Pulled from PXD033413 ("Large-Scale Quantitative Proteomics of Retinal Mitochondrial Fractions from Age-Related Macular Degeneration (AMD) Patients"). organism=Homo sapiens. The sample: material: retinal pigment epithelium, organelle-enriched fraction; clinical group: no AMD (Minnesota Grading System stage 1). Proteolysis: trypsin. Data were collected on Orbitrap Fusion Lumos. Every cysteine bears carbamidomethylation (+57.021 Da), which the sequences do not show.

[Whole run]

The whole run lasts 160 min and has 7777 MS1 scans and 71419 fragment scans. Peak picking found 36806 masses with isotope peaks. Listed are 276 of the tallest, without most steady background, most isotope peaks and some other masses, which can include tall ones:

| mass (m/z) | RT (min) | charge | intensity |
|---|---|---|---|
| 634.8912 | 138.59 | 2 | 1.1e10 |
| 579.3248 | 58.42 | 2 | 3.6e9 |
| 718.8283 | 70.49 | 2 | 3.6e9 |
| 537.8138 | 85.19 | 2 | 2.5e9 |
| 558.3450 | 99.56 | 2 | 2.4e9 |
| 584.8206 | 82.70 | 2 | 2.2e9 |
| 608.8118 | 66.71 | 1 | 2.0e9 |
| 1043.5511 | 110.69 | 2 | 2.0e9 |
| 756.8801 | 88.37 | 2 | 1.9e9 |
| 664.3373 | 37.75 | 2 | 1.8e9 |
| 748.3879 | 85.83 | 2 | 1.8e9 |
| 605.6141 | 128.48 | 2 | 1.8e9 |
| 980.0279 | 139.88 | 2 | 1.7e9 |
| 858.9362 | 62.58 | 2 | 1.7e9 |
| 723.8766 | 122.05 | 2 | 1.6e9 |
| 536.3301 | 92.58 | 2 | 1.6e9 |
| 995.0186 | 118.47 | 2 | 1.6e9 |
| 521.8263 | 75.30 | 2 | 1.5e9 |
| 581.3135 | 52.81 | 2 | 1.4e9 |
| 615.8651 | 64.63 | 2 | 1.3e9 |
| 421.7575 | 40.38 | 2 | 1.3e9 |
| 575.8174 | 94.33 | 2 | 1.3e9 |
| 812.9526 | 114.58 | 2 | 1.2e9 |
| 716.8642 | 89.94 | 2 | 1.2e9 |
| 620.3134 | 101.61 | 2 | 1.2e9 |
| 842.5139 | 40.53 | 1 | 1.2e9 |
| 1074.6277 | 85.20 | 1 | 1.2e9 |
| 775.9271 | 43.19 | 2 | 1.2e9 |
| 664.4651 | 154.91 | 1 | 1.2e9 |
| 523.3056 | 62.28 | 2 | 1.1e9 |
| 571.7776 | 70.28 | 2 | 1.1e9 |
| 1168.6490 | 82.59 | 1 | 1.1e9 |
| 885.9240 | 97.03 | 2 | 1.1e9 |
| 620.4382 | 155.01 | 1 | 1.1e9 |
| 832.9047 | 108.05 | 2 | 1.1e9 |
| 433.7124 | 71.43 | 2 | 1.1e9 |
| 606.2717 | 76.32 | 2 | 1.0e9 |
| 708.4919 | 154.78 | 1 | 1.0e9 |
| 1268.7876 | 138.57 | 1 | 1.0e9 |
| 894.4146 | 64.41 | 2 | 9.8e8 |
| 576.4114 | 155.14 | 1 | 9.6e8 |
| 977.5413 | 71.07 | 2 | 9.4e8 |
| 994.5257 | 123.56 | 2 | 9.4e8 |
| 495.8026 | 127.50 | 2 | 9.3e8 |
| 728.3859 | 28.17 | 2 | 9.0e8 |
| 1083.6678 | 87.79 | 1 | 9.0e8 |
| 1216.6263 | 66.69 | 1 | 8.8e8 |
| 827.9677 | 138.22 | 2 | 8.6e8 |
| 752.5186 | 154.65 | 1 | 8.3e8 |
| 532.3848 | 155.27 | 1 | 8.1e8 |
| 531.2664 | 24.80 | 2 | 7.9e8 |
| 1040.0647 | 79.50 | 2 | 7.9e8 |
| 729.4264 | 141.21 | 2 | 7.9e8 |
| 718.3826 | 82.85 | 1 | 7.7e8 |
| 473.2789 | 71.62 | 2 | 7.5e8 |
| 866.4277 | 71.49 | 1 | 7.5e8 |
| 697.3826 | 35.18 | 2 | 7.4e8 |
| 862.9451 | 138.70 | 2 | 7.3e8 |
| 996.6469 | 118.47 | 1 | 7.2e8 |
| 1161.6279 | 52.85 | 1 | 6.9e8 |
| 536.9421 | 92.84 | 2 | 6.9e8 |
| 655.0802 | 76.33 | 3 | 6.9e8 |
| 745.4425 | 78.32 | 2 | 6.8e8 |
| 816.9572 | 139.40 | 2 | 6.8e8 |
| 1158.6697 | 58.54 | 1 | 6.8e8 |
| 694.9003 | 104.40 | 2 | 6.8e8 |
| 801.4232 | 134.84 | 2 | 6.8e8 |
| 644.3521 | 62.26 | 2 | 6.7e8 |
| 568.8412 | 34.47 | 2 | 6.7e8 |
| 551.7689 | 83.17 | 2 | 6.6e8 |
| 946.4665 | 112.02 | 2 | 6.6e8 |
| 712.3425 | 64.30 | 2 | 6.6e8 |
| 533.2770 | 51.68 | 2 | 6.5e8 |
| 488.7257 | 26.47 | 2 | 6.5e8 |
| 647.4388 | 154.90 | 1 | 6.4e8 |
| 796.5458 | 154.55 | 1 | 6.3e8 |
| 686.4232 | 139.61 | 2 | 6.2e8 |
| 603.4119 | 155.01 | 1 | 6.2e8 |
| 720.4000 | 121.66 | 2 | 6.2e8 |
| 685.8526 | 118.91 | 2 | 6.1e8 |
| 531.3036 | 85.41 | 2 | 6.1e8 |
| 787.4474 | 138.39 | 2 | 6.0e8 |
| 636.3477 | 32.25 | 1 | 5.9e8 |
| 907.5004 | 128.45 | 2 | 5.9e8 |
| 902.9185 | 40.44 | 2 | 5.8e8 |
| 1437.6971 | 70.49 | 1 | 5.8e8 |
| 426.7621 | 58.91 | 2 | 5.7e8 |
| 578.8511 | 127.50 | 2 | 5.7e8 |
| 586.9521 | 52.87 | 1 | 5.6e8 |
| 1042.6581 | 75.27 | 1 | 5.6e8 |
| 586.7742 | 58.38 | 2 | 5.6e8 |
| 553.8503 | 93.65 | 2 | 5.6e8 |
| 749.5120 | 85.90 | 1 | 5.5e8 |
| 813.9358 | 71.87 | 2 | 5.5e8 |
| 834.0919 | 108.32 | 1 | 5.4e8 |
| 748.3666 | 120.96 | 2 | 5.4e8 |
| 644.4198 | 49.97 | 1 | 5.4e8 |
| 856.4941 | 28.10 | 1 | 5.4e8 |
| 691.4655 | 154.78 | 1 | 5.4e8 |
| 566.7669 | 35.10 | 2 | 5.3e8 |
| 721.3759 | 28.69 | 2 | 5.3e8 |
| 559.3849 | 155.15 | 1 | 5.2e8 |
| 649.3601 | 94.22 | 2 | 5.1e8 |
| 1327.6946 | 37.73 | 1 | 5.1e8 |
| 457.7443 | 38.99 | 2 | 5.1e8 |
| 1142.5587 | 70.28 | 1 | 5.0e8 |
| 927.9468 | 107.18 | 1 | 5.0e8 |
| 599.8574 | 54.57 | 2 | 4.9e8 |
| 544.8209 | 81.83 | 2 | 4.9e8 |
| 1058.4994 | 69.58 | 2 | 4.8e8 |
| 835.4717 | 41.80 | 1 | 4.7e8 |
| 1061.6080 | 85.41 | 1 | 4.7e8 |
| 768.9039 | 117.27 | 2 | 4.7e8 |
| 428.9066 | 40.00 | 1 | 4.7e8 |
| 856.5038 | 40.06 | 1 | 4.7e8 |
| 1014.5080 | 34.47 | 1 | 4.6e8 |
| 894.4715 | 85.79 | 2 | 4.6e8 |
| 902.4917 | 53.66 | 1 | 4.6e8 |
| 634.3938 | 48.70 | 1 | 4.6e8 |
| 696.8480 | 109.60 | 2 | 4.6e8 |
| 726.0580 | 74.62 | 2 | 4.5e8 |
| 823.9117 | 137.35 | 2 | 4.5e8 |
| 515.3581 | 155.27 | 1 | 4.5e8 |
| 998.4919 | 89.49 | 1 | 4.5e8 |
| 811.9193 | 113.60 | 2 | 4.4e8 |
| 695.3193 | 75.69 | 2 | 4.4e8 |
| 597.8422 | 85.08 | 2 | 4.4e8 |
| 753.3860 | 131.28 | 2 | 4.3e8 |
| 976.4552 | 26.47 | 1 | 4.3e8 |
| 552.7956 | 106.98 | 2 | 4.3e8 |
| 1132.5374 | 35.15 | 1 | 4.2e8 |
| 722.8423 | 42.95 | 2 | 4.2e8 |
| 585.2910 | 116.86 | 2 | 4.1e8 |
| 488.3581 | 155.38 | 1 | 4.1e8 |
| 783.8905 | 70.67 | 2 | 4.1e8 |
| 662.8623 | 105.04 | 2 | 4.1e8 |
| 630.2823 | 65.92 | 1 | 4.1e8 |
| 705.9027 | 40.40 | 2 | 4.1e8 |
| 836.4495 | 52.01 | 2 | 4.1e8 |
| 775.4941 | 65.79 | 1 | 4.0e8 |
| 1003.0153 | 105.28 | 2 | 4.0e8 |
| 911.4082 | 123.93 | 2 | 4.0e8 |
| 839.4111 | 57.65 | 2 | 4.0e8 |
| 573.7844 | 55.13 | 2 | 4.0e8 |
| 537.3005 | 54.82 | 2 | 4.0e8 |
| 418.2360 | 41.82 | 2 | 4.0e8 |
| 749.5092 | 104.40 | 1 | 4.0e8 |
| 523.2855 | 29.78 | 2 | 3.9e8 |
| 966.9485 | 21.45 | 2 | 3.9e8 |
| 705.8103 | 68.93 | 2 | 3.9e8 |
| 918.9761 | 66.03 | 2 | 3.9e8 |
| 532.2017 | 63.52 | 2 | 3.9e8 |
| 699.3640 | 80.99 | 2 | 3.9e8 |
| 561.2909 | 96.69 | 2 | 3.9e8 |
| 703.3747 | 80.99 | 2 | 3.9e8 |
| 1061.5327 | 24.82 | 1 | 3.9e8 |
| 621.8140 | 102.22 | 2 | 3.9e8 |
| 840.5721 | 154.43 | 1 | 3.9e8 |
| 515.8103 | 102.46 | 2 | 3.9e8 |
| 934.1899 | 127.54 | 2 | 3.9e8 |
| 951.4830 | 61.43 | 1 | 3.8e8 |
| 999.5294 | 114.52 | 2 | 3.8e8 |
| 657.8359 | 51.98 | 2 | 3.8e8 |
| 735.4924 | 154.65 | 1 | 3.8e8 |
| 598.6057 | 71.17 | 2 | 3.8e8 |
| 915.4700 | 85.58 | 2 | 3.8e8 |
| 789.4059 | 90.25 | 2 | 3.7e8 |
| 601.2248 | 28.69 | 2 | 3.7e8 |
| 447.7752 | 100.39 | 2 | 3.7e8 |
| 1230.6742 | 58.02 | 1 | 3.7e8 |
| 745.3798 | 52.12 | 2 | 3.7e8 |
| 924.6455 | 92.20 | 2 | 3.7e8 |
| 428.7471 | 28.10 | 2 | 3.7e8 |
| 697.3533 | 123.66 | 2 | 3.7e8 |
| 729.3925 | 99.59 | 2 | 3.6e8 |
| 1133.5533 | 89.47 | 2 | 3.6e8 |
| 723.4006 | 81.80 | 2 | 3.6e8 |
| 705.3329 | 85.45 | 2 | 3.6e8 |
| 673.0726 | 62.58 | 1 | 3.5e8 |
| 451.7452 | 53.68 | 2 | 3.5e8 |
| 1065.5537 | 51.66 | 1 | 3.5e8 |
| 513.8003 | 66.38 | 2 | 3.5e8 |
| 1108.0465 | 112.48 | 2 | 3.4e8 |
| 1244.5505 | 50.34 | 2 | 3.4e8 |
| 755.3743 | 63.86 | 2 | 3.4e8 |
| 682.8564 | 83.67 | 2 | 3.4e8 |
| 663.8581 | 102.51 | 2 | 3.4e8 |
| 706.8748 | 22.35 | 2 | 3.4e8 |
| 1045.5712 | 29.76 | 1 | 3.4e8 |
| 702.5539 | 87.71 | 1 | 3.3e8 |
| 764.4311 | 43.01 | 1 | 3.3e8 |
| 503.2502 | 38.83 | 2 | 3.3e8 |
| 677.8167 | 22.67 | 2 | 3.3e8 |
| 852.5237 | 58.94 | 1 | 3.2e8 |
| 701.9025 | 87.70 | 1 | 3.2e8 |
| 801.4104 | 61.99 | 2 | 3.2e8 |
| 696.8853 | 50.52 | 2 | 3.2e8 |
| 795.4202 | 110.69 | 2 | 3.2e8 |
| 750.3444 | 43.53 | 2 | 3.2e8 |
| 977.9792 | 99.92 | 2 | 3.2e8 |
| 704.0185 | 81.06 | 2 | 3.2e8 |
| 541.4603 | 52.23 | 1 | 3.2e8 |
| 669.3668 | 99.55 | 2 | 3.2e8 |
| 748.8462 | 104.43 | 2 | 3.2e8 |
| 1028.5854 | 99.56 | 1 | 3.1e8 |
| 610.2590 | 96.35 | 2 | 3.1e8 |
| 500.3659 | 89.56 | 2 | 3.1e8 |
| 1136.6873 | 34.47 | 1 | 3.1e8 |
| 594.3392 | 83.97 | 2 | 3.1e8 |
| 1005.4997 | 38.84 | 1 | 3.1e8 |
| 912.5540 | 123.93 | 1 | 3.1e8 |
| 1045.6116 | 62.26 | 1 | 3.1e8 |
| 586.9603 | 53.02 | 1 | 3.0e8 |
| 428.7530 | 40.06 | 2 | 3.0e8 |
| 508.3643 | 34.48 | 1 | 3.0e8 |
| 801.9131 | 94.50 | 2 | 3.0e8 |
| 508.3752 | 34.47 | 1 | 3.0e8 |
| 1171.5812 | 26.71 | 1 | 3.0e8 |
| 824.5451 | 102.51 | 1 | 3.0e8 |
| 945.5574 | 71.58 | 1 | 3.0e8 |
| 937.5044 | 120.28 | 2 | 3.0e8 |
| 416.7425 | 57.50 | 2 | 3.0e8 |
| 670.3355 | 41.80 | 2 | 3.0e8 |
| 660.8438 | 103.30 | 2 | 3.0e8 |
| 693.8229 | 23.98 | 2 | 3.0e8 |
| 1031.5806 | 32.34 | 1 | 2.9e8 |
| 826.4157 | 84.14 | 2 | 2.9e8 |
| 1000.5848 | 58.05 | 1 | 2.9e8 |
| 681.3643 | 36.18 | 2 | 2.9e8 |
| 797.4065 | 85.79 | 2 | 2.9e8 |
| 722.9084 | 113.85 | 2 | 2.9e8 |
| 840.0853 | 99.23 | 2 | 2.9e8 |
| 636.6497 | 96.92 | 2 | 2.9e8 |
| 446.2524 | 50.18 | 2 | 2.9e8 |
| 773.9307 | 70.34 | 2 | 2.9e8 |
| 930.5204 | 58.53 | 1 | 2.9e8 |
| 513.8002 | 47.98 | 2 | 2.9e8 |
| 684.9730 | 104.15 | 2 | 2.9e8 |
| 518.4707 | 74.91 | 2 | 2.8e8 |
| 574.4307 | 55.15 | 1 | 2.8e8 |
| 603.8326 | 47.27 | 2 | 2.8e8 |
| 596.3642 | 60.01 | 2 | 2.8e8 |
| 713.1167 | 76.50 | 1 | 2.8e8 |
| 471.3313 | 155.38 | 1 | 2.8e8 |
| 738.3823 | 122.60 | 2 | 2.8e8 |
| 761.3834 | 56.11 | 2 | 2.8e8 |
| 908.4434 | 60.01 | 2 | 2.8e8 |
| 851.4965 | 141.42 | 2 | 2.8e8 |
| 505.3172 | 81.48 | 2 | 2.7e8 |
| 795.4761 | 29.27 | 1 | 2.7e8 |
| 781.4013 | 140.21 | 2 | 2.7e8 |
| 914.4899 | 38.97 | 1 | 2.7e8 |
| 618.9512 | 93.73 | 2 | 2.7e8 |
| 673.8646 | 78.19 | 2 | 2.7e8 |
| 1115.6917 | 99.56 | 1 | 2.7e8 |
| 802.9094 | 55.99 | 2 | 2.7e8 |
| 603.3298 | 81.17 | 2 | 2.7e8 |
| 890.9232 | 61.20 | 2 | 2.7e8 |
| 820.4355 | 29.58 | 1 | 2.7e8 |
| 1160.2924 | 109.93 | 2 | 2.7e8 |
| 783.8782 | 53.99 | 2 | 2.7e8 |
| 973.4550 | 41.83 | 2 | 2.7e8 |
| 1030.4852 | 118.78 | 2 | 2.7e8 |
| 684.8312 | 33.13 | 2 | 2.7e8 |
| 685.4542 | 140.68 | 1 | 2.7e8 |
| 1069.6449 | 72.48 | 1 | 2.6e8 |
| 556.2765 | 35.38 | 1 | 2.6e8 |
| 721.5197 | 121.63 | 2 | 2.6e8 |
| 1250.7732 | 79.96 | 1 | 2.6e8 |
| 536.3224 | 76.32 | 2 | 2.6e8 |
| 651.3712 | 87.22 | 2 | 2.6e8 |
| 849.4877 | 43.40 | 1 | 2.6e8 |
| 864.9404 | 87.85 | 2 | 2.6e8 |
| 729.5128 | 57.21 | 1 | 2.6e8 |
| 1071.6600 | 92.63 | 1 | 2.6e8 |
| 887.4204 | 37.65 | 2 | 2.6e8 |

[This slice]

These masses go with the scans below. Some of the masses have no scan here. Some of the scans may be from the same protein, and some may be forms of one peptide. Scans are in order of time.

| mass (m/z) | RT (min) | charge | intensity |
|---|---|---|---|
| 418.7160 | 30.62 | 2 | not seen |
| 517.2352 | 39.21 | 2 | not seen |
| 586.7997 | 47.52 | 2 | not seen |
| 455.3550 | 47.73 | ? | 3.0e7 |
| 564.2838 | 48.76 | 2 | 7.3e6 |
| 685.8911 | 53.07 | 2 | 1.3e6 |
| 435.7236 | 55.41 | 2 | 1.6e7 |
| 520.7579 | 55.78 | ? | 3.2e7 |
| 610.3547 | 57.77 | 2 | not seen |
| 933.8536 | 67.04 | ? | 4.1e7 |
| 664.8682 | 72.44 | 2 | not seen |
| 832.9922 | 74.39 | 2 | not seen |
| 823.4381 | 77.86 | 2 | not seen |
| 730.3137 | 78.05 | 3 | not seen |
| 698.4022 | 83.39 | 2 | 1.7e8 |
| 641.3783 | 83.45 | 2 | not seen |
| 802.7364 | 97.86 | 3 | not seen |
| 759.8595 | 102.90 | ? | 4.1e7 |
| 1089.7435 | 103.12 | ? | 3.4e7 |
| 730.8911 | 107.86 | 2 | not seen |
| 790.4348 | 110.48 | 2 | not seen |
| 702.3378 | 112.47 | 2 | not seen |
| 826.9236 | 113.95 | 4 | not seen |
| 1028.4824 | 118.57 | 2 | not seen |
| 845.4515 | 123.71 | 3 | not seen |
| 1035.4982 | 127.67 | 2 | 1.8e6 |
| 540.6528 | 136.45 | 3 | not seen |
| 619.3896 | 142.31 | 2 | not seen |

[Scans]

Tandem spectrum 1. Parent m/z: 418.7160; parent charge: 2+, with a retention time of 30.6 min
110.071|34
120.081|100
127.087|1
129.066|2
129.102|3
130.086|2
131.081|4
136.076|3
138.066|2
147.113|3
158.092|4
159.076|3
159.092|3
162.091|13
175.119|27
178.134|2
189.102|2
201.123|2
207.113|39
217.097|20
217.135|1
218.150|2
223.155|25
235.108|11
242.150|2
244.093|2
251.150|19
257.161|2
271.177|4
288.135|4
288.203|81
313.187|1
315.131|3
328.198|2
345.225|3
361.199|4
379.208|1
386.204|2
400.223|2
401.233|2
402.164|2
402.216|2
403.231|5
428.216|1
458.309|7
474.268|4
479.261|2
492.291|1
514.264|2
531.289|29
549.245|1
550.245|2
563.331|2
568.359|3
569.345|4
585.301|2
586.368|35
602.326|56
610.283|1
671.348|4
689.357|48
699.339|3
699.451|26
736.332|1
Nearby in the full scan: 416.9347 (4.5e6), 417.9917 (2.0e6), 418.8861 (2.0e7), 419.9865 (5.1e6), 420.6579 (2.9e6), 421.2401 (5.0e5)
ID: FSAGADIR, very high
Explained peaks: 120.081 (F immonium); 129.066 (int(AG)); 131.081 (int(SA-CO)); 158.092 (y1-NH3); 159.076 (int(SA)); 175.119 (y1); 207.113 (a2); 217.097 (b2-H2O); 235.108 (b2); 244.093 (int(GAD)); 271.177 (y2-NH3); 288.135 (b3-H2O); 288.203 (y2); 315.131 (int(AGAD)); 386.204 (y3-NH3); 403.231 (y3); 474.268 (y4); 514.264 (y5-NH3); 531.289 (y5); 585.301 (y6-NH3); 602.326 (y6); 671.348 (y7-H2O); 689.357 (y7)
Probably co-isolated: HLQLAVR/2 at m/z 418.76, with 251.150 (b2); 345.225 (y3); 379.208 (b3); 458.309 (y4); 492.291 (b4); 563.331 (b5); 586.368 (y5); 699.451 (y6)

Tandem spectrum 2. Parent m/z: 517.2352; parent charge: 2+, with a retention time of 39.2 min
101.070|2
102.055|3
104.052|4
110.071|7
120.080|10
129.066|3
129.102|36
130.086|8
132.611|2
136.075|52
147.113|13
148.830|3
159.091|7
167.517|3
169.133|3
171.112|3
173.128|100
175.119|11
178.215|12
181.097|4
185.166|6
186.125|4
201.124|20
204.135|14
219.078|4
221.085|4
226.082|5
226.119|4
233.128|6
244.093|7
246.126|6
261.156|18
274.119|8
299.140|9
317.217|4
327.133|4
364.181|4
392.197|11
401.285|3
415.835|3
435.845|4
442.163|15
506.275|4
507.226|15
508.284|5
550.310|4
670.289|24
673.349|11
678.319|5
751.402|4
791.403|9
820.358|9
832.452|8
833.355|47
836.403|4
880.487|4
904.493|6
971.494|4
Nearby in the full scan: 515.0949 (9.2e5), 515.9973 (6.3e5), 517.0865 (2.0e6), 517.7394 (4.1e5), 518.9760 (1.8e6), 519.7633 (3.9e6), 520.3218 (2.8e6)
ID: SLYYDMNK, very high
Explained peaks: 104.052 (M immonium); 129.102 (y1-H2O); 130.086 (y1-NH3); 136.075 (Y immonium); 147.113 (y1); 173.128 (a2); 201.124 (b2); 261.156 (y2); 327.133 (y5-NH3 2+); 364.181 (b3); 392.197 (y3); 442.163 (int(YYD)); 507.226 (y4); 670.289 (y5); 833.355 (y6)

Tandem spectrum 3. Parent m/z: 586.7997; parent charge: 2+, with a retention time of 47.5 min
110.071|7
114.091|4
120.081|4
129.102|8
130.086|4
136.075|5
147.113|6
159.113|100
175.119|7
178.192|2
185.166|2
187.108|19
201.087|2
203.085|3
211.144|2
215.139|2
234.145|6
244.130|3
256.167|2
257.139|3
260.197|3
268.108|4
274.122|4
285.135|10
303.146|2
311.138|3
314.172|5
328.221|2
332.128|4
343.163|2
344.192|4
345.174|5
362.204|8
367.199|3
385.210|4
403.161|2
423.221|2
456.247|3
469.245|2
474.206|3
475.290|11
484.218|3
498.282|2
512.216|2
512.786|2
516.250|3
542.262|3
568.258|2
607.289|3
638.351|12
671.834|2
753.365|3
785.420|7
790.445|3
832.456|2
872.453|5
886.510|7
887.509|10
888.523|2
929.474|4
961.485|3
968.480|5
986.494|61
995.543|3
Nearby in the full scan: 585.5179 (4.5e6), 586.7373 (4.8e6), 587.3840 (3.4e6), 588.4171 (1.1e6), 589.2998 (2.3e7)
ID: SVGGSFYLQSK, very high
Explained peaks: 120.081 (F immonium); 129.102 (y1-H2O); 130.086 (y1-NH3); 136.075 (Y immonium); 147.113 (y1); 159.113 (a2); 187.108 (b2); 234.145 (y2); 244.130 (b3); 311.138 (int(FY)); 344.192 (y3-H2O); 345.174 (y3-NH3); 362.204 (y3); 475.290 (y4); 638.351 (y5); 785.420 (y6); 872.453 (y7); 929.474 (y8); 968.480 (y9-H2O); 986.494 (y9)

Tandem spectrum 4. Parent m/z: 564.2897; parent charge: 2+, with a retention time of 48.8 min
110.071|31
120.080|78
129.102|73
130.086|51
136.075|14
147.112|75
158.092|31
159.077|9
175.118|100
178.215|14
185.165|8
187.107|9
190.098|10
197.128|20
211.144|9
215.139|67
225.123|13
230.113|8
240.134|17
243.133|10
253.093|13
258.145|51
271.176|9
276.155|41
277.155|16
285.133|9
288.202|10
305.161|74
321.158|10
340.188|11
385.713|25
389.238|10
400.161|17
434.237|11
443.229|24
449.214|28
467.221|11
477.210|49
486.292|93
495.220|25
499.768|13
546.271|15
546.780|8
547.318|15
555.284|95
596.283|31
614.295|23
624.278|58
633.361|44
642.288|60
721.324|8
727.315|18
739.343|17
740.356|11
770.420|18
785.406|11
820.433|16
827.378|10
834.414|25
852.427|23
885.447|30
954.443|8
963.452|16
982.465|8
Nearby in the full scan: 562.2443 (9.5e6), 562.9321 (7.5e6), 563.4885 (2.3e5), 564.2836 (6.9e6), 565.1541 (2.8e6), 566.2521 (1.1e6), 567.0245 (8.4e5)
ID: ELDHFPLEK, very high
Explained peaks: 110.071 (H immonium); 120.080 (F immonium); 129.102 (y1-H2O); 130.086 (y1-NH3); 147.112 (y1); 211.144 (int(PL)); 215.139 (a2); 225.123 (b2-H2O); 243.133 (b2); 253.093 (int(DH)); 258.145 (y2-H2O); 276.155 (y2); 285.133 (int(HF)); 340.188 (int(PLE)); 385.713 (y6 2+); 389.238 (y3); 400.161 (int(DHF)); 443.229 (y7 2+); 477.210 (b4-H2O); 486.292 (y4); 495.220 (b4); 499.768 (y8 2+); 555.284 (p-H2O 2+); 614.295 (a5); 624.278 (b5-H2O); 633.361 (y5); 642.288 (b5); 721.324 (b6-H2O); 739.343 (b6); 770.420 (y6); 834.414 (b7-H2O); 852.427 (b7); 885.447 (y7); 963.452 (b8-H2O)

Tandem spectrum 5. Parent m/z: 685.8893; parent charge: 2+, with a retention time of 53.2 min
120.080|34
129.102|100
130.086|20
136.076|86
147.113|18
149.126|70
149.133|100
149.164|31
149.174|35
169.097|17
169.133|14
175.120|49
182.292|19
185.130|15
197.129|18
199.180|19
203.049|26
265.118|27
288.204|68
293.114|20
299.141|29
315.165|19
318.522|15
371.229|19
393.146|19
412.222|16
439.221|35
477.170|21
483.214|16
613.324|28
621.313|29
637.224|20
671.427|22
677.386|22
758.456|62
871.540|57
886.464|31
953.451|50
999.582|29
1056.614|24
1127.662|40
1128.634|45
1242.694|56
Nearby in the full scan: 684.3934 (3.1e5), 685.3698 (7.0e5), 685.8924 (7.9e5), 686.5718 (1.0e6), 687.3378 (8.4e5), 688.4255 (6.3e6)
ID: KDAGQISGLNVLR, very high
Explained peaks: 175.120 (y1); 288.204 (y2); 315.165 (b3); 371.229 (int(ISGL)); 483.214 (b5-NH3); 613.324 (b6); 671.427 (y6); 677.386 (p-NH3 2+); 758.456 (y7); 871.540 (y8); 999.582 (y9); 1056.614 (y10); 1127.662 (y11); 1242.694 (y12)

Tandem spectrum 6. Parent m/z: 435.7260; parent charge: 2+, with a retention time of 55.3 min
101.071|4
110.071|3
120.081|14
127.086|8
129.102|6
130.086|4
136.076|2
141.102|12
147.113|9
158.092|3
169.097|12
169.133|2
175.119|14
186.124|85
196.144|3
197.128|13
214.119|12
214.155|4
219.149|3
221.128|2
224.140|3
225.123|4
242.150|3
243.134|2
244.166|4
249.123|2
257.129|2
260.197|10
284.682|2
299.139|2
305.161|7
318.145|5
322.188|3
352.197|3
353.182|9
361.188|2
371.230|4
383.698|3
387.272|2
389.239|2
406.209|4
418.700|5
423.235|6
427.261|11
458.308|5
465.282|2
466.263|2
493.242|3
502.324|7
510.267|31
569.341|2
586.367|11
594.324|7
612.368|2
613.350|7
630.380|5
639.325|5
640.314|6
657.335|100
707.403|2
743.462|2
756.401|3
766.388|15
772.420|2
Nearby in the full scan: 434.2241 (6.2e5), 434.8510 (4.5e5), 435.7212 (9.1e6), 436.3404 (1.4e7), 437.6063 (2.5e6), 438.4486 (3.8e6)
ID: NVFSTFR, very high
Explained peaks: 120.081 (F immonium); 158.092 (y1-NH3); 175.119 (y1); 186.124 (a2); 214.119 (b2); 221.128 (int(TF-CO)); 249.123 (int(TF)); 305.161 (y2-NH3); 322.188 (y2); 361.188 (b3); 406.209 (y3-NH3); 423.235 (y3); 493.242 (y4-NH3); 510.267 (y4); 639.325 (y5-H2O); 640.314 (y5-NH3); 657.335 (y5); 756.401 (y6)
Probably co-isolated: QLQLELK/2 at m/z 436.27, with 147.113 (y1); 242.150 (b2); 260.197 (y2); 389.239 (y3); 502.324 (y4); 630.380 (y5); 743.462 (y6)

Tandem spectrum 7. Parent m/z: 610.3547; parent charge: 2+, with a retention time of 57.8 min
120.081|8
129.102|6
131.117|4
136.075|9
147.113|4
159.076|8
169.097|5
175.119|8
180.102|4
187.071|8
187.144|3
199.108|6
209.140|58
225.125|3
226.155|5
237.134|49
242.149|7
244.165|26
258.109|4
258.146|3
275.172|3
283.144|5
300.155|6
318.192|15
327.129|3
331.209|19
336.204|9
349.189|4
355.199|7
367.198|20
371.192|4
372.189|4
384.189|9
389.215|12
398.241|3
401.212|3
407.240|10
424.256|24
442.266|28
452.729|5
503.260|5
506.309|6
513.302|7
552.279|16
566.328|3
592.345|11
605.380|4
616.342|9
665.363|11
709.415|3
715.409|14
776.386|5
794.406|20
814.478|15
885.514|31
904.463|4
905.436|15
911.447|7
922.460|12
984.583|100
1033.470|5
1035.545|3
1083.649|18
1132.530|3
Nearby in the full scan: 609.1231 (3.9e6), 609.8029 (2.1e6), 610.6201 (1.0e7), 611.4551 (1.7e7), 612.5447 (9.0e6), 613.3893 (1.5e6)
ID: KLAELQVYQK, high
Explained peaks: 129.102 (y1-H2O); 136.075 (Y immonium); 147.113 (y1); 258.146 (y2-NH3); 275.172 (y2); 424.256 (b4-H2O); 442.266 (b4); 665.363 (y5)
Probably co-isolated: HVVAVVLGDVGR/2 at m/z 610.86, with 175.119 (y1); 237.134 (b2); 331.209 (y3); 336.204 (b3); 407.240 (b4); 503.260 (y5); 506.309 (b5); 605.380 (b6); 616.342 (y6); 715.409 (y7); 814.478 (y8); 885.514 (y9); 984.583 (y10); 1083.649 (y11)

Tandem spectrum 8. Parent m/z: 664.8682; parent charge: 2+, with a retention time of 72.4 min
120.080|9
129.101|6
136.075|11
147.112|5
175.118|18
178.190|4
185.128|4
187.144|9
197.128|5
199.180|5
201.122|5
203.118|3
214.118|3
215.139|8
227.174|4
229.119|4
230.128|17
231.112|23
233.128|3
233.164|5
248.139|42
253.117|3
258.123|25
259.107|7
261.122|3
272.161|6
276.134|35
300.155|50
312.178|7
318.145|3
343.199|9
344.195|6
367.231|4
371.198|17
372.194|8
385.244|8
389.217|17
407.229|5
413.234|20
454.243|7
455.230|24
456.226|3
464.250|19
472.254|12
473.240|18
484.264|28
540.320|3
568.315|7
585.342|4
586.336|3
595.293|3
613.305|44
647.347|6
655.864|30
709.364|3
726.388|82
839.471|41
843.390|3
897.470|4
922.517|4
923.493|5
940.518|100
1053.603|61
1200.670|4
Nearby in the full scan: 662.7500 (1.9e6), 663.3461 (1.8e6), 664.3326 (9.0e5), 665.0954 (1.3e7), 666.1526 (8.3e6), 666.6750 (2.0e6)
ID: QFITILEATHR, very high
Explained peaks: 120.080 (F immonium); 175.118 (y1); 187.144 (int(IT-CO)); 197.128 (int(IT-H2O)); 199.180 (int(IL-CO)); 215.139 (int(IT)); 227.174 (int(IL)); 248.139 (a2); 258.123 (b2-H2O); 259.107 (b2-NH3); 276.134 (b2); 312.178 (y2); 372.194 (b3-NH3); 389.217 (b3); 472.254 (b4-H2O); 473.240 (b4-NH3); 484.264 (y4); 585.342 (b5-H2O); 595.293 (y5-H2O); 613.305 (y5); 655.864 (p-H2O 2+); 709.364 (y6-NH3); 726.388 (y6); 839.471 (y7); 922.517 (y8-H2O); 923.493 (y8-NH3); 940.518 (y8); 1053.603 (y9); 1200.670 (y10)

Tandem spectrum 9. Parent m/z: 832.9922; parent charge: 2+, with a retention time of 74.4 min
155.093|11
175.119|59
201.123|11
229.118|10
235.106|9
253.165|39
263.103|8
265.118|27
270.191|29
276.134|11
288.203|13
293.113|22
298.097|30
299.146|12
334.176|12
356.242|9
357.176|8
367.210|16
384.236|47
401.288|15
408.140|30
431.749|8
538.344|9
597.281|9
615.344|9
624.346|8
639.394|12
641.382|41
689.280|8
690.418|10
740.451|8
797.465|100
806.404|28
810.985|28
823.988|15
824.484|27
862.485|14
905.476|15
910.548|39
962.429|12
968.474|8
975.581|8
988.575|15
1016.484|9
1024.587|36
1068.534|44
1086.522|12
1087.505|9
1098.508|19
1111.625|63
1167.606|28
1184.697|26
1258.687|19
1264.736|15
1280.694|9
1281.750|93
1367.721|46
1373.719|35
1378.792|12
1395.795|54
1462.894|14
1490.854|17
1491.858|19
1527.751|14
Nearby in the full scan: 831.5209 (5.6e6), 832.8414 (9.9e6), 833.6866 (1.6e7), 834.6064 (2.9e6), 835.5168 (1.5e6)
ID: LRNPPVNAISTTLLR, very high
Explained peaks: 175.119 (y1); 201.123 (int(IS)); 253.165 (b2-NH3); 270.191 (b2); 288.203 (y2); 356.242 (a3); 367.210 (b3-NH3); 384.236 (b3); 401.288 (y3); 431.749 (b8 2+); 624.346 (b12-NH3 2+); 641.382 (y12 2+); 690.418 (y6); 823.988 (p-H2O 2+); 824.484 (p-NH3 2+); 862.485 (b8); 975.581 (b9); 988.575 (y9); 1184.697 (y11); 1264.736 (y12-NH3); 1281.750 (y12); 1378.792 (y13-NH3); 1395.795 (y13); 1490.854 (b14); 1491.858 (b14 isotope)
Probably co-isolated: YEDFSNLGTTHLLR/2 at m/z 833.41, with 293.113 (b2); 408.140 (b3); 538.344 (y4); 639.394 (y5); 797.465 (y7); 910.548 (y8); 1024.587 (y9); 1111.625 (y10); 1258.687 (y11); 1373.719 (y12)

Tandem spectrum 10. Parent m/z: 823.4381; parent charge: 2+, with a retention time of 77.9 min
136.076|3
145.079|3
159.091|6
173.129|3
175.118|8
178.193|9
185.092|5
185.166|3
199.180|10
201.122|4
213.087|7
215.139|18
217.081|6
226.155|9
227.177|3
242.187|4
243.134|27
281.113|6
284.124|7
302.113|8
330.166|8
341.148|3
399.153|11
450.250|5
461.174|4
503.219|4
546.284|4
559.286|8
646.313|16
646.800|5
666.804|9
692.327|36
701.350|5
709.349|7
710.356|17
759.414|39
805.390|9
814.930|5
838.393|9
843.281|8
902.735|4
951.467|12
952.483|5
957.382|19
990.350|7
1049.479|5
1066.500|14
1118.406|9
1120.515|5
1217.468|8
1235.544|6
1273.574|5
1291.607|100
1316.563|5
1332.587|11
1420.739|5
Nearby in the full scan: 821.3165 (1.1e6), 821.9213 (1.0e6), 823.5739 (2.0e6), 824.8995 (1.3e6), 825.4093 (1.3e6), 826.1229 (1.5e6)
ID: LLKPQDLEMQFQR, very high
Explained peaks: 175.118 (y1); 199.180 (a2); 215.139 (int(LE-CO)); 226.155 (int(KP)); 227.177 (b2); 242.187 (int(LK)); 243.134 (int(LE)); 341.148 (int(PQD)); 450.250 (y3); 646.313 (y10 2+); 692.327 (y5-NH3); 701.350 (y11-H2O 2+); 709.349 (y5); 710.356 (y11 2+); 814.930 (p-NH3 2+); 838.393 (y6); 951.467 (y7); 1049.479 (y8-NH3); 1066.500 (y8); 1273.574 (y10-H2O); 1291.607 (y10)

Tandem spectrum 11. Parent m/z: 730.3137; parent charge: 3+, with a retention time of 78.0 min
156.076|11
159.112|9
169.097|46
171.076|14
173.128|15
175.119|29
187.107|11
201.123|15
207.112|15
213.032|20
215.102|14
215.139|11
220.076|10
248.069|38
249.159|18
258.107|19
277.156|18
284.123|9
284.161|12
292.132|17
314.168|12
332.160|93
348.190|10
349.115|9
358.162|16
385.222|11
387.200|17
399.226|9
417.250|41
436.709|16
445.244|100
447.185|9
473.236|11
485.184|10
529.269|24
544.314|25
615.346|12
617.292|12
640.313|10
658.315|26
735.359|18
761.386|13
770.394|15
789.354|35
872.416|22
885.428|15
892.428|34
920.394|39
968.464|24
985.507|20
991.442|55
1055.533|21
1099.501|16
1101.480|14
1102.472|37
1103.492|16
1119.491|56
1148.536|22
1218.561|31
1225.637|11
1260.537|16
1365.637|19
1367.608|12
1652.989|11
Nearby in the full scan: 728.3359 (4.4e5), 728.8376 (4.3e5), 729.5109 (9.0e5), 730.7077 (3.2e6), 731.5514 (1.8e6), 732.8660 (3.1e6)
ID: SCTSESTAFVQAMMEGSHTK, very high
Explained peaks: 220.076 (a2); 248.069 (b2); 349.115 (b3); 385.222 (y3); 529.269 (y5); 640.313 (y6-H2O); 658.315 (y6); 789.354 (y7); 920.394 (y8); 991.442 (y9); 1101.480 (y10-H2O); 1102.472 (y10-NH3); 1119.491 (y10); 1218.561 (y11); 1365.637 (y12)

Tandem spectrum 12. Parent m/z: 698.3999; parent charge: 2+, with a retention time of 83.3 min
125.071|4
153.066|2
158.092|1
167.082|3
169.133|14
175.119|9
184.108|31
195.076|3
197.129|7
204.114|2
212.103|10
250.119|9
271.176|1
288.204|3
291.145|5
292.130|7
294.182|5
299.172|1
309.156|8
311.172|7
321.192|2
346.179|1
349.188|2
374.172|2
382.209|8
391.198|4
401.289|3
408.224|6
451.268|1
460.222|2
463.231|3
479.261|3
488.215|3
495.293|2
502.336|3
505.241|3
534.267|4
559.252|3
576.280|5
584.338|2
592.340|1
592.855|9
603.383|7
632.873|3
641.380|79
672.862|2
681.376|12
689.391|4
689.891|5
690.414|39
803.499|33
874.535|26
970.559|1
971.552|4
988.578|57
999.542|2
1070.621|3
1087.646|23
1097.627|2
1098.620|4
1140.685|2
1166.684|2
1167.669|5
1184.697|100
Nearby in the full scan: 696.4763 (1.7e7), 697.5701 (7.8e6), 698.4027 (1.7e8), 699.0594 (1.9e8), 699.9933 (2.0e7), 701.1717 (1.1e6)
Relative to scan 9, this peptide measures about 269.18 Da lighter. Recurring here: that scan's y1, y2, y3, y6, y9, y11 and y12 2+.
ID: NPPVNAISTTLLR, very high
Explained peaks: 158.092 (y1-NH3); 169.133 (int(PV-CO)); 175.119 (y1); 184.108 (a2); 195.076 (b2-NH3); 197.129 (int(PV)); 212.103 (b2); 271.176 (y2-NH3); 288.204 (y2); 291.145 (b3-H2O); 292.130 (b3-NH3); 294.182 (int(PPV)); 299.172 (int(NAI)); 309.156 (b3); 311.172 (int(PVN)); 382.209 (int(PVNA)); 391.198 (b4-NH3); 401.289 (y3); 408.224 (b4); 479.261 (int(PPVNA)); 495.293 (int(PVNAI)); 502.336 (y4); 505.241 (b5-NH3); 576.280 (b6-NH3); 584.338 (y11-NH3 2+); 592.855 (y11 2+); 603.383 (y5); 632.873 (y12-NH3 2+); 641.380 (y12 2+); 689.391 (p-H2O 2+); 689.891 (p-NH3 2+); 690.414 (y6); 803.499 (y7); 874.535 (y8); 971.552 (y9-NH3); 988.578 (y9); 1070.621 (y10-NH3); 1087.646 (y10); 1166.684 (y11-H2O); 1167.669 (y11-NH3); 1184.697 (y11)

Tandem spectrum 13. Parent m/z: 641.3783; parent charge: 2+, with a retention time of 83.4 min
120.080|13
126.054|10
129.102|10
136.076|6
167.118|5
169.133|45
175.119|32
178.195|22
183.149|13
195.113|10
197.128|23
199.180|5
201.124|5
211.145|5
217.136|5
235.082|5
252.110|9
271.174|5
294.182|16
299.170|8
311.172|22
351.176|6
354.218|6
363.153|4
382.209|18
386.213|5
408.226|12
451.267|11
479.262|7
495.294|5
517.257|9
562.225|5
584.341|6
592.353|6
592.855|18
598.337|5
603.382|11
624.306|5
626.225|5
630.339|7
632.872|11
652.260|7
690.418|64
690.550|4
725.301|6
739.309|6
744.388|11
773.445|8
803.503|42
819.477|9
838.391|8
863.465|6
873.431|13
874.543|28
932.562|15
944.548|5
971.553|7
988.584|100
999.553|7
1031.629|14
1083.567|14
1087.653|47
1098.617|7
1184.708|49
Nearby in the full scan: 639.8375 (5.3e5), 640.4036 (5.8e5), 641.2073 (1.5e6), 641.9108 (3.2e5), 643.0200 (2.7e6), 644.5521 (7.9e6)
Against scan 12, the neutral mass is about 114.04 Da lighter. Recurring here: that scan's y5, y6, y7, y8, y9, y10, y11 and y11 2+. Shifted by that mass: that scan's b3 to 195.113 (b2 here), b4 to 294.182 (b3 here).
ID: PPVNAISTTLLR, very high
Explained peaks: 167.118 (a2); 169.133 (int(PV-CO)); 175.119 (y1); 195.113 (b2); 197.128 (int(PV)); 201.124 (int(IS)); 271.174 (y2-NH3); 294.182 (b3); 299.170 (int(NAI)); 311.172 (int(PVN)); 382.209 (int(PVNA)); 408.226 (b4); 451.267 (a5); 479.262 (b5); 495.294 (int(PVNAI)); 584.341 (y11-NH3 2+); 592.353 (b6); 592.855 (y11 2+); 603.382 (y5); 632.872 (p-NH3 2+); 690.418 (y6); 803.503 (y7); 863.465 (b9-H2O); 874.543 (y8); 971.553 (y9-NH3); 988.584 (y9); 1087.653 (y10); 1184.708 (y11)

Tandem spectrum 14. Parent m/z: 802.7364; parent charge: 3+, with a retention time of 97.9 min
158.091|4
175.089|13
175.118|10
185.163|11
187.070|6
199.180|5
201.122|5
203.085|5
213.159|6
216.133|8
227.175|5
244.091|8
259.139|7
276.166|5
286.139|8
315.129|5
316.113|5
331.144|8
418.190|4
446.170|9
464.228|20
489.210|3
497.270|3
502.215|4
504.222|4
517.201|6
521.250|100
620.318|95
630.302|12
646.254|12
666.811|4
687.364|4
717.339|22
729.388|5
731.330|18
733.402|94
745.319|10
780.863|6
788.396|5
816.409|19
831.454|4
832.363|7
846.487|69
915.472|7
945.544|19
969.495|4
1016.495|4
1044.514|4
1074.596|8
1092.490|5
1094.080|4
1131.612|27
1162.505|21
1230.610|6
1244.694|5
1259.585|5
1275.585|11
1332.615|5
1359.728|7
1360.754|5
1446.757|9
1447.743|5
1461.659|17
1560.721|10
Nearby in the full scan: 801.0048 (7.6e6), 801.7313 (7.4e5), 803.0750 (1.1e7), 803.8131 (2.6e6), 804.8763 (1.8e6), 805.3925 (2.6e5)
ID: AMQDAEVSKSDIGEVILVGGMTR, very high
Explained peaks: 158.091 (y1-NH3); 175.089 (a2); 175.118 (y1); 185.163 (int(VI-CO)); 187.070 (int(DA)); 199.180 (int(IL-CO)); 203.085 (b2); 213.159 (int(VI)); 216.133 (int(SK)); 227.175 (int(IL)); 244.091 (int(QD)); 259.139 (y2-NH3); 276.166 (y2); 286.139 (int(DIG)); 315.129 (int(QDA)); 316.113 (int(DAE)); 331.144 (b3); 418.190 (int(SKSD)); 446.170 (b4); 464.228 (y4); 489.210 (a5); 504.222 (y5-NH3); 517.201 (b5); 521.250 (y5); 620.318 (y6); 646.254 (b6); 666.811 (b13 2+); 731.330 (b14 2+); 733.402 (y7); 745.319 (b7); 780.863 (b15 2+); 831.454 (y16 2+); 846.487 (y8); 1074.596 (y10); 1131.612 (y11); 1162.505 (b11); 1244.694 (y12); 1275.585 (b12); 1332.615 (b13); 1359.728 (y13); 1446.757 (y14); 1461.659 (b14); 1560.721 (b15)

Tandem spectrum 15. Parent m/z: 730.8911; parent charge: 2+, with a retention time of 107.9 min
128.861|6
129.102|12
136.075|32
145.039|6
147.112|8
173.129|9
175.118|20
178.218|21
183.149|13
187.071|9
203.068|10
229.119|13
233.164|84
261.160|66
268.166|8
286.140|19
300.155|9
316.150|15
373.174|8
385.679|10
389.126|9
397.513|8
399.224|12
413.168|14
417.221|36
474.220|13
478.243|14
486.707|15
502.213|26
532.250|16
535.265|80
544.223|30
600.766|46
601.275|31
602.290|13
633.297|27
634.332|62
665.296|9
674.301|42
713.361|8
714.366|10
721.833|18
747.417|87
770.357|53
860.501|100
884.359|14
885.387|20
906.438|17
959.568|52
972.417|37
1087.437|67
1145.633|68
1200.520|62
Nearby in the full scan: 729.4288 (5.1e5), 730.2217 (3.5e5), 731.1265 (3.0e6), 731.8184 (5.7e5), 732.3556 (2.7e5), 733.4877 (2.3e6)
ID: SDIGEVILVGGMTR(+14.02), very low
Explained peaks: 203.068 (b2); 286.140 (int(DIG)); 300.155 (int(IGE)); 316.150 (b3); 373.174 (b4); 399.224 (int(IGEV)); 474.220 (a5); 478.243 (y4); 502.213 (b5); 535.265 (y5); 634.332 (y6); 714.366 (b7); 747.417 (y7); 860.501 (y8); 959.568 (y9); 1145.633 (y11)

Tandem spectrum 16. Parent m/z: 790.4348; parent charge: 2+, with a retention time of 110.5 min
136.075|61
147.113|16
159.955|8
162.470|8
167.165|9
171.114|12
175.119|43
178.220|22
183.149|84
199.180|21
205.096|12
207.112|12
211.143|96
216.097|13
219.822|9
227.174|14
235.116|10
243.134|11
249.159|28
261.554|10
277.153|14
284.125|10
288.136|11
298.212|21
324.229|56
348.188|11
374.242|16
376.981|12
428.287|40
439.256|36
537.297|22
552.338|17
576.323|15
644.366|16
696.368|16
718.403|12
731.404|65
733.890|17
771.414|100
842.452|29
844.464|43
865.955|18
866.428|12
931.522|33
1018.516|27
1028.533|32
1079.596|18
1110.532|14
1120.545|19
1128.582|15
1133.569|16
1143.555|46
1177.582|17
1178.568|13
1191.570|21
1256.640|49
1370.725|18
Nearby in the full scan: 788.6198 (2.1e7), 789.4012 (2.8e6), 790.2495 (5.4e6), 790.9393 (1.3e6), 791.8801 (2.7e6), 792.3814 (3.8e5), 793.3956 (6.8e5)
ID: LPILDWAPHYNLK, very high
Explained peaks: 136.075 (Y immonium); 147.113 (y1); 183.149 (a2); 199.180 (int(IL-CO)); 211.143 (b2); 227.174 (int(IL)); 324.229 (b3); 374.242 (y3); 439.256 (int(PILD)); 537.297 (y4); 552.338 (b5); 696.368 (int(PILDWA)); 733.890 (y12 2+); 771.414 (y6); 842.452 (y7); 1028.533 (y8); 1143.555 (y9); 1256.640 (y10)

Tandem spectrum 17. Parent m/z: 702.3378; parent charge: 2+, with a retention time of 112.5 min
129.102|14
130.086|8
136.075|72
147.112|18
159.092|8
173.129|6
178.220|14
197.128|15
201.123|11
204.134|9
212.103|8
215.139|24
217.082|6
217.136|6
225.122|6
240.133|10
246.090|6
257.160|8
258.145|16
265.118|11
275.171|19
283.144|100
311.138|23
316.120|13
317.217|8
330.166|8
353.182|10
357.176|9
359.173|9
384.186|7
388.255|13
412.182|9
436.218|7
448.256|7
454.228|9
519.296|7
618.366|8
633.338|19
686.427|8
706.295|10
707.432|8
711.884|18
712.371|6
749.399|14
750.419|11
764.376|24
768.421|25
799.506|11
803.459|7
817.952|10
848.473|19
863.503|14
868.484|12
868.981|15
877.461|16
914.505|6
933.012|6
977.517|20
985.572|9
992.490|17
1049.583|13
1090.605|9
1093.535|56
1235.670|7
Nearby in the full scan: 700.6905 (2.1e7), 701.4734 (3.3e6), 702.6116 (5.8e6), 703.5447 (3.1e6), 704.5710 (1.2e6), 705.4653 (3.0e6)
ID: FYTDLMNMIQK, very high
Explained peaks: 129.102 (y1-H2O); 130.086 (y1-NH3); 136.075 (Y immonium); 147.112 (y1); 217.082 (int(TD)); 246.090 (int(MN)); 257.160 (y2-H2O); 258.145 (y2-NH3); 265.118 (int(YT)); 275.171 (y2); 283.144 (a2); 311.138 (b2); 330.166 (int(TDL)); 359.173 (int(LMN)); 388.255 (y3); 412.182 (b3); 519.296 (y4); 633.338 (y5); 764.376 (y6); 877.461 (y7); 992.490 (y8); 1093.535 (y9)

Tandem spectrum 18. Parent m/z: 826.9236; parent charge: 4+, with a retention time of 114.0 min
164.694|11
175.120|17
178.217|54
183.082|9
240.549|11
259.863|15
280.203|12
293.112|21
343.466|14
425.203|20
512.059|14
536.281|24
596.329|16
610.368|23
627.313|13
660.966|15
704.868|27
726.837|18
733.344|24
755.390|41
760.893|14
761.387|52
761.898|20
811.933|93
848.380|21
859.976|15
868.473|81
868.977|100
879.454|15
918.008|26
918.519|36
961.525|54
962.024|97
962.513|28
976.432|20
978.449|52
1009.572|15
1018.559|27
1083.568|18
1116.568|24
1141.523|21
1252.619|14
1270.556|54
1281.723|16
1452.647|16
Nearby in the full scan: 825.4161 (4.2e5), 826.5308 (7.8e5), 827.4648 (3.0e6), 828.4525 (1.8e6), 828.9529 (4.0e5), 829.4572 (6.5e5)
ID: IGHLDPDTEYEISVLLTRPGEGGTGSPGPALR, high
Explained peaks: 175.120 (y1); 293.112 (int(EY)); 425.203 (b8 2+); 536.281 (b5); 610.368 (y6); 704.868 (y15 2+); 726.837 (b13-H2O 2+); 755.390 (y16 2+); 811.933 (y17 2+); 868.473 (y18 2+); 868.977 (y18 2+ isotope); 918.008 (y19 2+); 961.525 (y20 2+); 962.024 (y20 2+ isotope); 978.449 (b9); 1141.523 (b10); 1252.619 (y14); 1270.556 (b11); 1452.647 (b13-H2O)

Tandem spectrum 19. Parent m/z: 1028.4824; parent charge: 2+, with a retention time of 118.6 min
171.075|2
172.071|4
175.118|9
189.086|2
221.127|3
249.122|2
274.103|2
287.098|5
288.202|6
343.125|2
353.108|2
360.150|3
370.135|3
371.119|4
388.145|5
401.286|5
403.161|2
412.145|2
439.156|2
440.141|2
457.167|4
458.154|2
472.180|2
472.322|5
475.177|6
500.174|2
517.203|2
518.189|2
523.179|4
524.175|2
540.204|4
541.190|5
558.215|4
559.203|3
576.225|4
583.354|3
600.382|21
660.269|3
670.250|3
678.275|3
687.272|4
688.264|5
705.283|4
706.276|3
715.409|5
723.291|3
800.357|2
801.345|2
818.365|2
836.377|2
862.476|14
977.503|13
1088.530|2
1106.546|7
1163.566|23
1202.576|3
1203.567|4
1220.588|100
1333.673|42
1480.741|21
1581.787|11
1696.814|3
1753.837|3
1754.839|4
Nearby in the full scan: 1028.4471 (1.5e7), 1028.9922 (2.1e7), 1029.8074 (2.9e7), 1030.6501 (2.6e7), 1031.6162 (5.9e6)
ID: STNGDTFLGGEDFDQALLR, very high
Explained peaks: 171.075 (b2-H2O); 172.071 (int(NG)); 175.118 (y1); 189.086 (b2); 221.127 (int(TF-CO)); 249.122 (int(TF)); 274.103 (int(GDT)); 287.098 (int(NGD)); 288.202 (y2); 343.125 (b4-NH3); 360.150 (b4); 388.145 (int(TNGD)); 401.286 (y3); 457.167 (b5-H2O); 458.154 (b5-NH3); 472.322 (y4); 475.177 (b5); 558.215 (b6-H2O); 559.203 (b6-NH3); 576.225 (b6); 583.354 (y5-NH3); 600.382 (y5); 705.283 (b7-H2O); 715.409 (y6); 723.291 (b7); 818.365 (b8-H2O); 836.377 (b8); 862.476 (y7); 977.503 (y8); 1088.530 (y9-H2O); 1106.546 (y9); 1163.566 (y10); 1202.576 (y11-H2O); 1203.567 (y11-NH3); 1220.588 (y11); 1333.673 (y12); 1480.741 (y13); 1581.787 (y14); 1696.814 (y15); 1753.837 (y16); 1754.839 (y16 isotope)

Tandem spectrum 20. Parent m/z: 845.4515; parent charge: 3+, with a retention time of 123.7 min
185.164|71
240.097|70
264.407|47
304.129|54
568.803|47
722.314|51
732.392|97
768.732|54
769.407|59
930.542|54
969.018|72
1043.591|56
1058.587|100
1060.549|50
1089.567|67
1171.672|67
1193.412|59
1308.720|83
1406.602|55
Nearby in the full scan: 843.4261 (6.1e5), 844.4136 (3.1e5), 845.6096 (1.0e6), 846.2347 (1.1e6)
ID: VLQQEAEIDSIHQLVVGATENIK, high
Explained peaks: 185.164 (a2); 732.392 (y7); 930.542 (y9); 969.018 (y18 2+); 1043.591 (y10); 1171.672 (y11); 1308.720 (y12)

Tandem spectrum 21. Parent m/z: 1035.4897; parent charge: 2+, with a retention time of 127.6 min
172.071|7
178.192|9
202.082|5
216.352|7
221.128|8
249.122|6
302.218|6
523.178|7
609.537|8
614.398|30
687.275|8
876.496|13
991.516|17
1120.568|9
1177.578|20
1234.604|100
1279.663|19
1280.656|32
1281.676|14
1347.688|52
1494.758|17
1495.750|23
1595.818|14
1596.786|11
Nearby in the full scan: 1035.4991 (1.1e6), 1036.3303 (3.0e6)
Relative to scan 19, the neutral mass is about 14.01 Da heavier. Moved by the same mass: that scan's y2 to 302.218, y5 to 614.398, y7 to 876.496, y8 to 991.516, y9 to 1120.568.
ID: STNGDTFLGGEDFDQALLR(+14.02), high
Explained peaks: 172.071 (int(NG)); 221.128 (int(TF-CO)); 249.122 (int(TF)); 302.218 (y2); 614.398 (y5); 876.496 (y7); 991.516 (y8); 1120.568 (y9); 1177.578 (y10); 1234.604 (y11); 1347.688 (y12); 1494.758 (y13); 1495.750 (y13 isotope); 1595.818 (y14)

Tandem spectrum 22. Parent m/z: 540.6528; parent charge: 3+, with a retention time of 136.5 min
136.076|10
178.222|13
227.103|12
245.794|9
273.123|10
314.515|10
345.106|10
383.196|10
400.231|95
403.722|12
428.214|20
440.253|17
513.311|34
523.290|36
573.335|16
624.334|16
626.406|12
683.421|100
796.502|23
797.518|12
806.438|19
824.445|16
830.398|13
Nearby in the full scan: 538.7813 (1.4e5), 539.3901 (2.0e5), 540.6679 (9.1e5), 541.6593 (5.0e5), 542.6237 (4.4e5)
ID: QVGLPEVTLGLLPGAR, high
Explained peaks: 227.103 (int(PE)); 400.231 (y4); 513.311 (y5); 624.334 (b6); 626.406 (y6); 683.421 (y7); 796.502 (y8); 806.438 (b8-H2O); 824.445 (b8)

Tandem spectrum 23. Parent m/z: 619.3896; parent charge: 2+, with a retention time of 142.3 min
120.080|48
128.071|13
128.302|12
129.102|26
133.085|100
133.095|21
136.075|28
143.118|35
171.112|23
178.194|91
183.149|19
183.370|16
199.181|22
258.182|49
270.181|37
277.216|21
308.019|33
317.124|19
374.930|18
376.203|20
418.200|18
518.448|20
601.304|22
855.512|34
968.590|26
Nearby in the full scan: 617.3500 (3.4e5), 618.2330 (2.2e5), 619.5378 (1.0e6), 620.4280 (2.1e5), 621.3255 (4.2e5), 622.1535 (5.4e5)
ID: VAVLELRKPGR, moderate
Explained peaks: 143.118 (a2); 171.112 (b2); 270.181 (b3); 855.512 (y7); 968.590 (y8)

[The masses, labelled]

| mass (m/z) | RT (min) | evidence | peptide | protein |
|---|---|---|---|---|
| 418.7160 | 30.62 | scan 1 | FSAGADIR | EHHADH |
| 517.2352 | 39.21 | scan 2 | SLYYDMNK | PTPRM |
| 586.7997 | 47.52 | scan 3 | SVGGSFYLQSK | CORO7 (or a close relative) |
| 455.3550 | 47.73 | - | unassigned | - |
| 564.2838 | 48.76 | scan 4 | ELDHFPLEK | FECH |
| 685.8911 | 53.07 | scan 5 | KDAGQISGLNVLR | HSPA9 |
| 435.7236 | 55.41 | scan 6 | NVFSTFR | ATL3 |
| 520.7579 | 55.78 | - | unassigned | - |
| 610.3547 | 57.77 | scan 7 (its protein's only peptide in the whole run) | KLAELQVYQK | ZFYVE26 (rests on one peptide) |
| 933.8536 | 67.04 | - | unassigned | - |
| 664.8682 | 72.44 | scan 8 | QFITILEATHR | ABHD16A |
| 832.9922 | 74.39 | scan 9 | LRNPPVNAISTTLLR | EHHADH |
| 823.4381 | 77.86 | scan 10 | LLKPQDLEMQFQR | CPT1B |
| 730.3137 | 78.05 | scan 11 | SCTSESTAFVQAMMEGSHTK | CPT1B |
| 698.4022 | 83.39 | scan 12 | NPPVNAISTTLLR | EHHADH |
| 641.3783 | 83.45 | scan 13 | PPVNAISTTLLR | EHHADH |
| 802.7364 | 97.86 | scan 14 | AMQDAEVSKSDIGEVILVGGMTR | HSPA9 |
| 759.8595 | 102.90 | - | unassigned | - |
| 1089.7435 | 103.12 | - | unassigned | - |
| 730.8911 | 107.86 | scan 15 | SDIGEVILVGGMTR(+14.02) (only a guess) | HSPA9, if the peptide is right |
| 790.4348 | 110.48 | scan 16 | LPILDWAPHYNLK | SLC26A7 |
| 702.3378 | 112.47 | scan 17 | FYTDLMNMIQK | SLC26A7 |
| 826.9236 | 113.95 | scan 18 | IGHLDPDTEYEISVLLTRPGEGGTGSPGPALR | PTPRM |
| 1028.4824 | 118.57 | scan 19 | STNGDTFLGGEDFDQALLR | HSPA9 |
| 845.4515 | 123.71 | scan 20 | VLQQEAEIDSIHQLVVGATENIK | STX18 |
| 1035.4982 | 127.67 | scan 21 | STNGDTFLGGEDFDQALLR(+14.02) | HSPA9 |
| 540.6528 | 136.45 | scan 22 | QVGLPEVTLGLLPGAR | EHHADH |
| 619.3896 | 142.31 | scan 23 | VAVLELRKPGR (uncertain) | CORO7 (or a close relative), if the peptide is right |

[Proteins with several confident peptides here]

- Scans 1, 9, 12, 13 and 22: 5 peptides of Peroxisomal bifunctional enzyme (EHHADH, Q08426). These scans cover residues 16-30, 57-64 and 119-134 of its 723 residues.
- Scans 2 and 18: 2 peptides of Receptor-type tyrosine-protein phosphatase mu (PTPRM, P28827). These scans cover residues 340-371 and 1169-1176 of its 1452 residues.
- Scans 5, 14, 19 and 21: 3 peptides of Stress-70 protein, mitochondrial (HSPA9, P38646). These scans cover residues 206-218, 266-284 and 369-391 of its 679 residues. Scan 15 may belong here too.
- Scans 10 and 11: 2 peptides of Carnitine O-palmitoyltransferase 1, muscle isoform (CPT1B, Q92523). These scans cover residues 354-366 and 607-626 of its 772 residues.
- Scans 16 and 17: 2 peptides of Anion exchange transporter (SLC26A7, Q8TE54). These scans cover residues 32-44 and 519-529 of its 656 residues.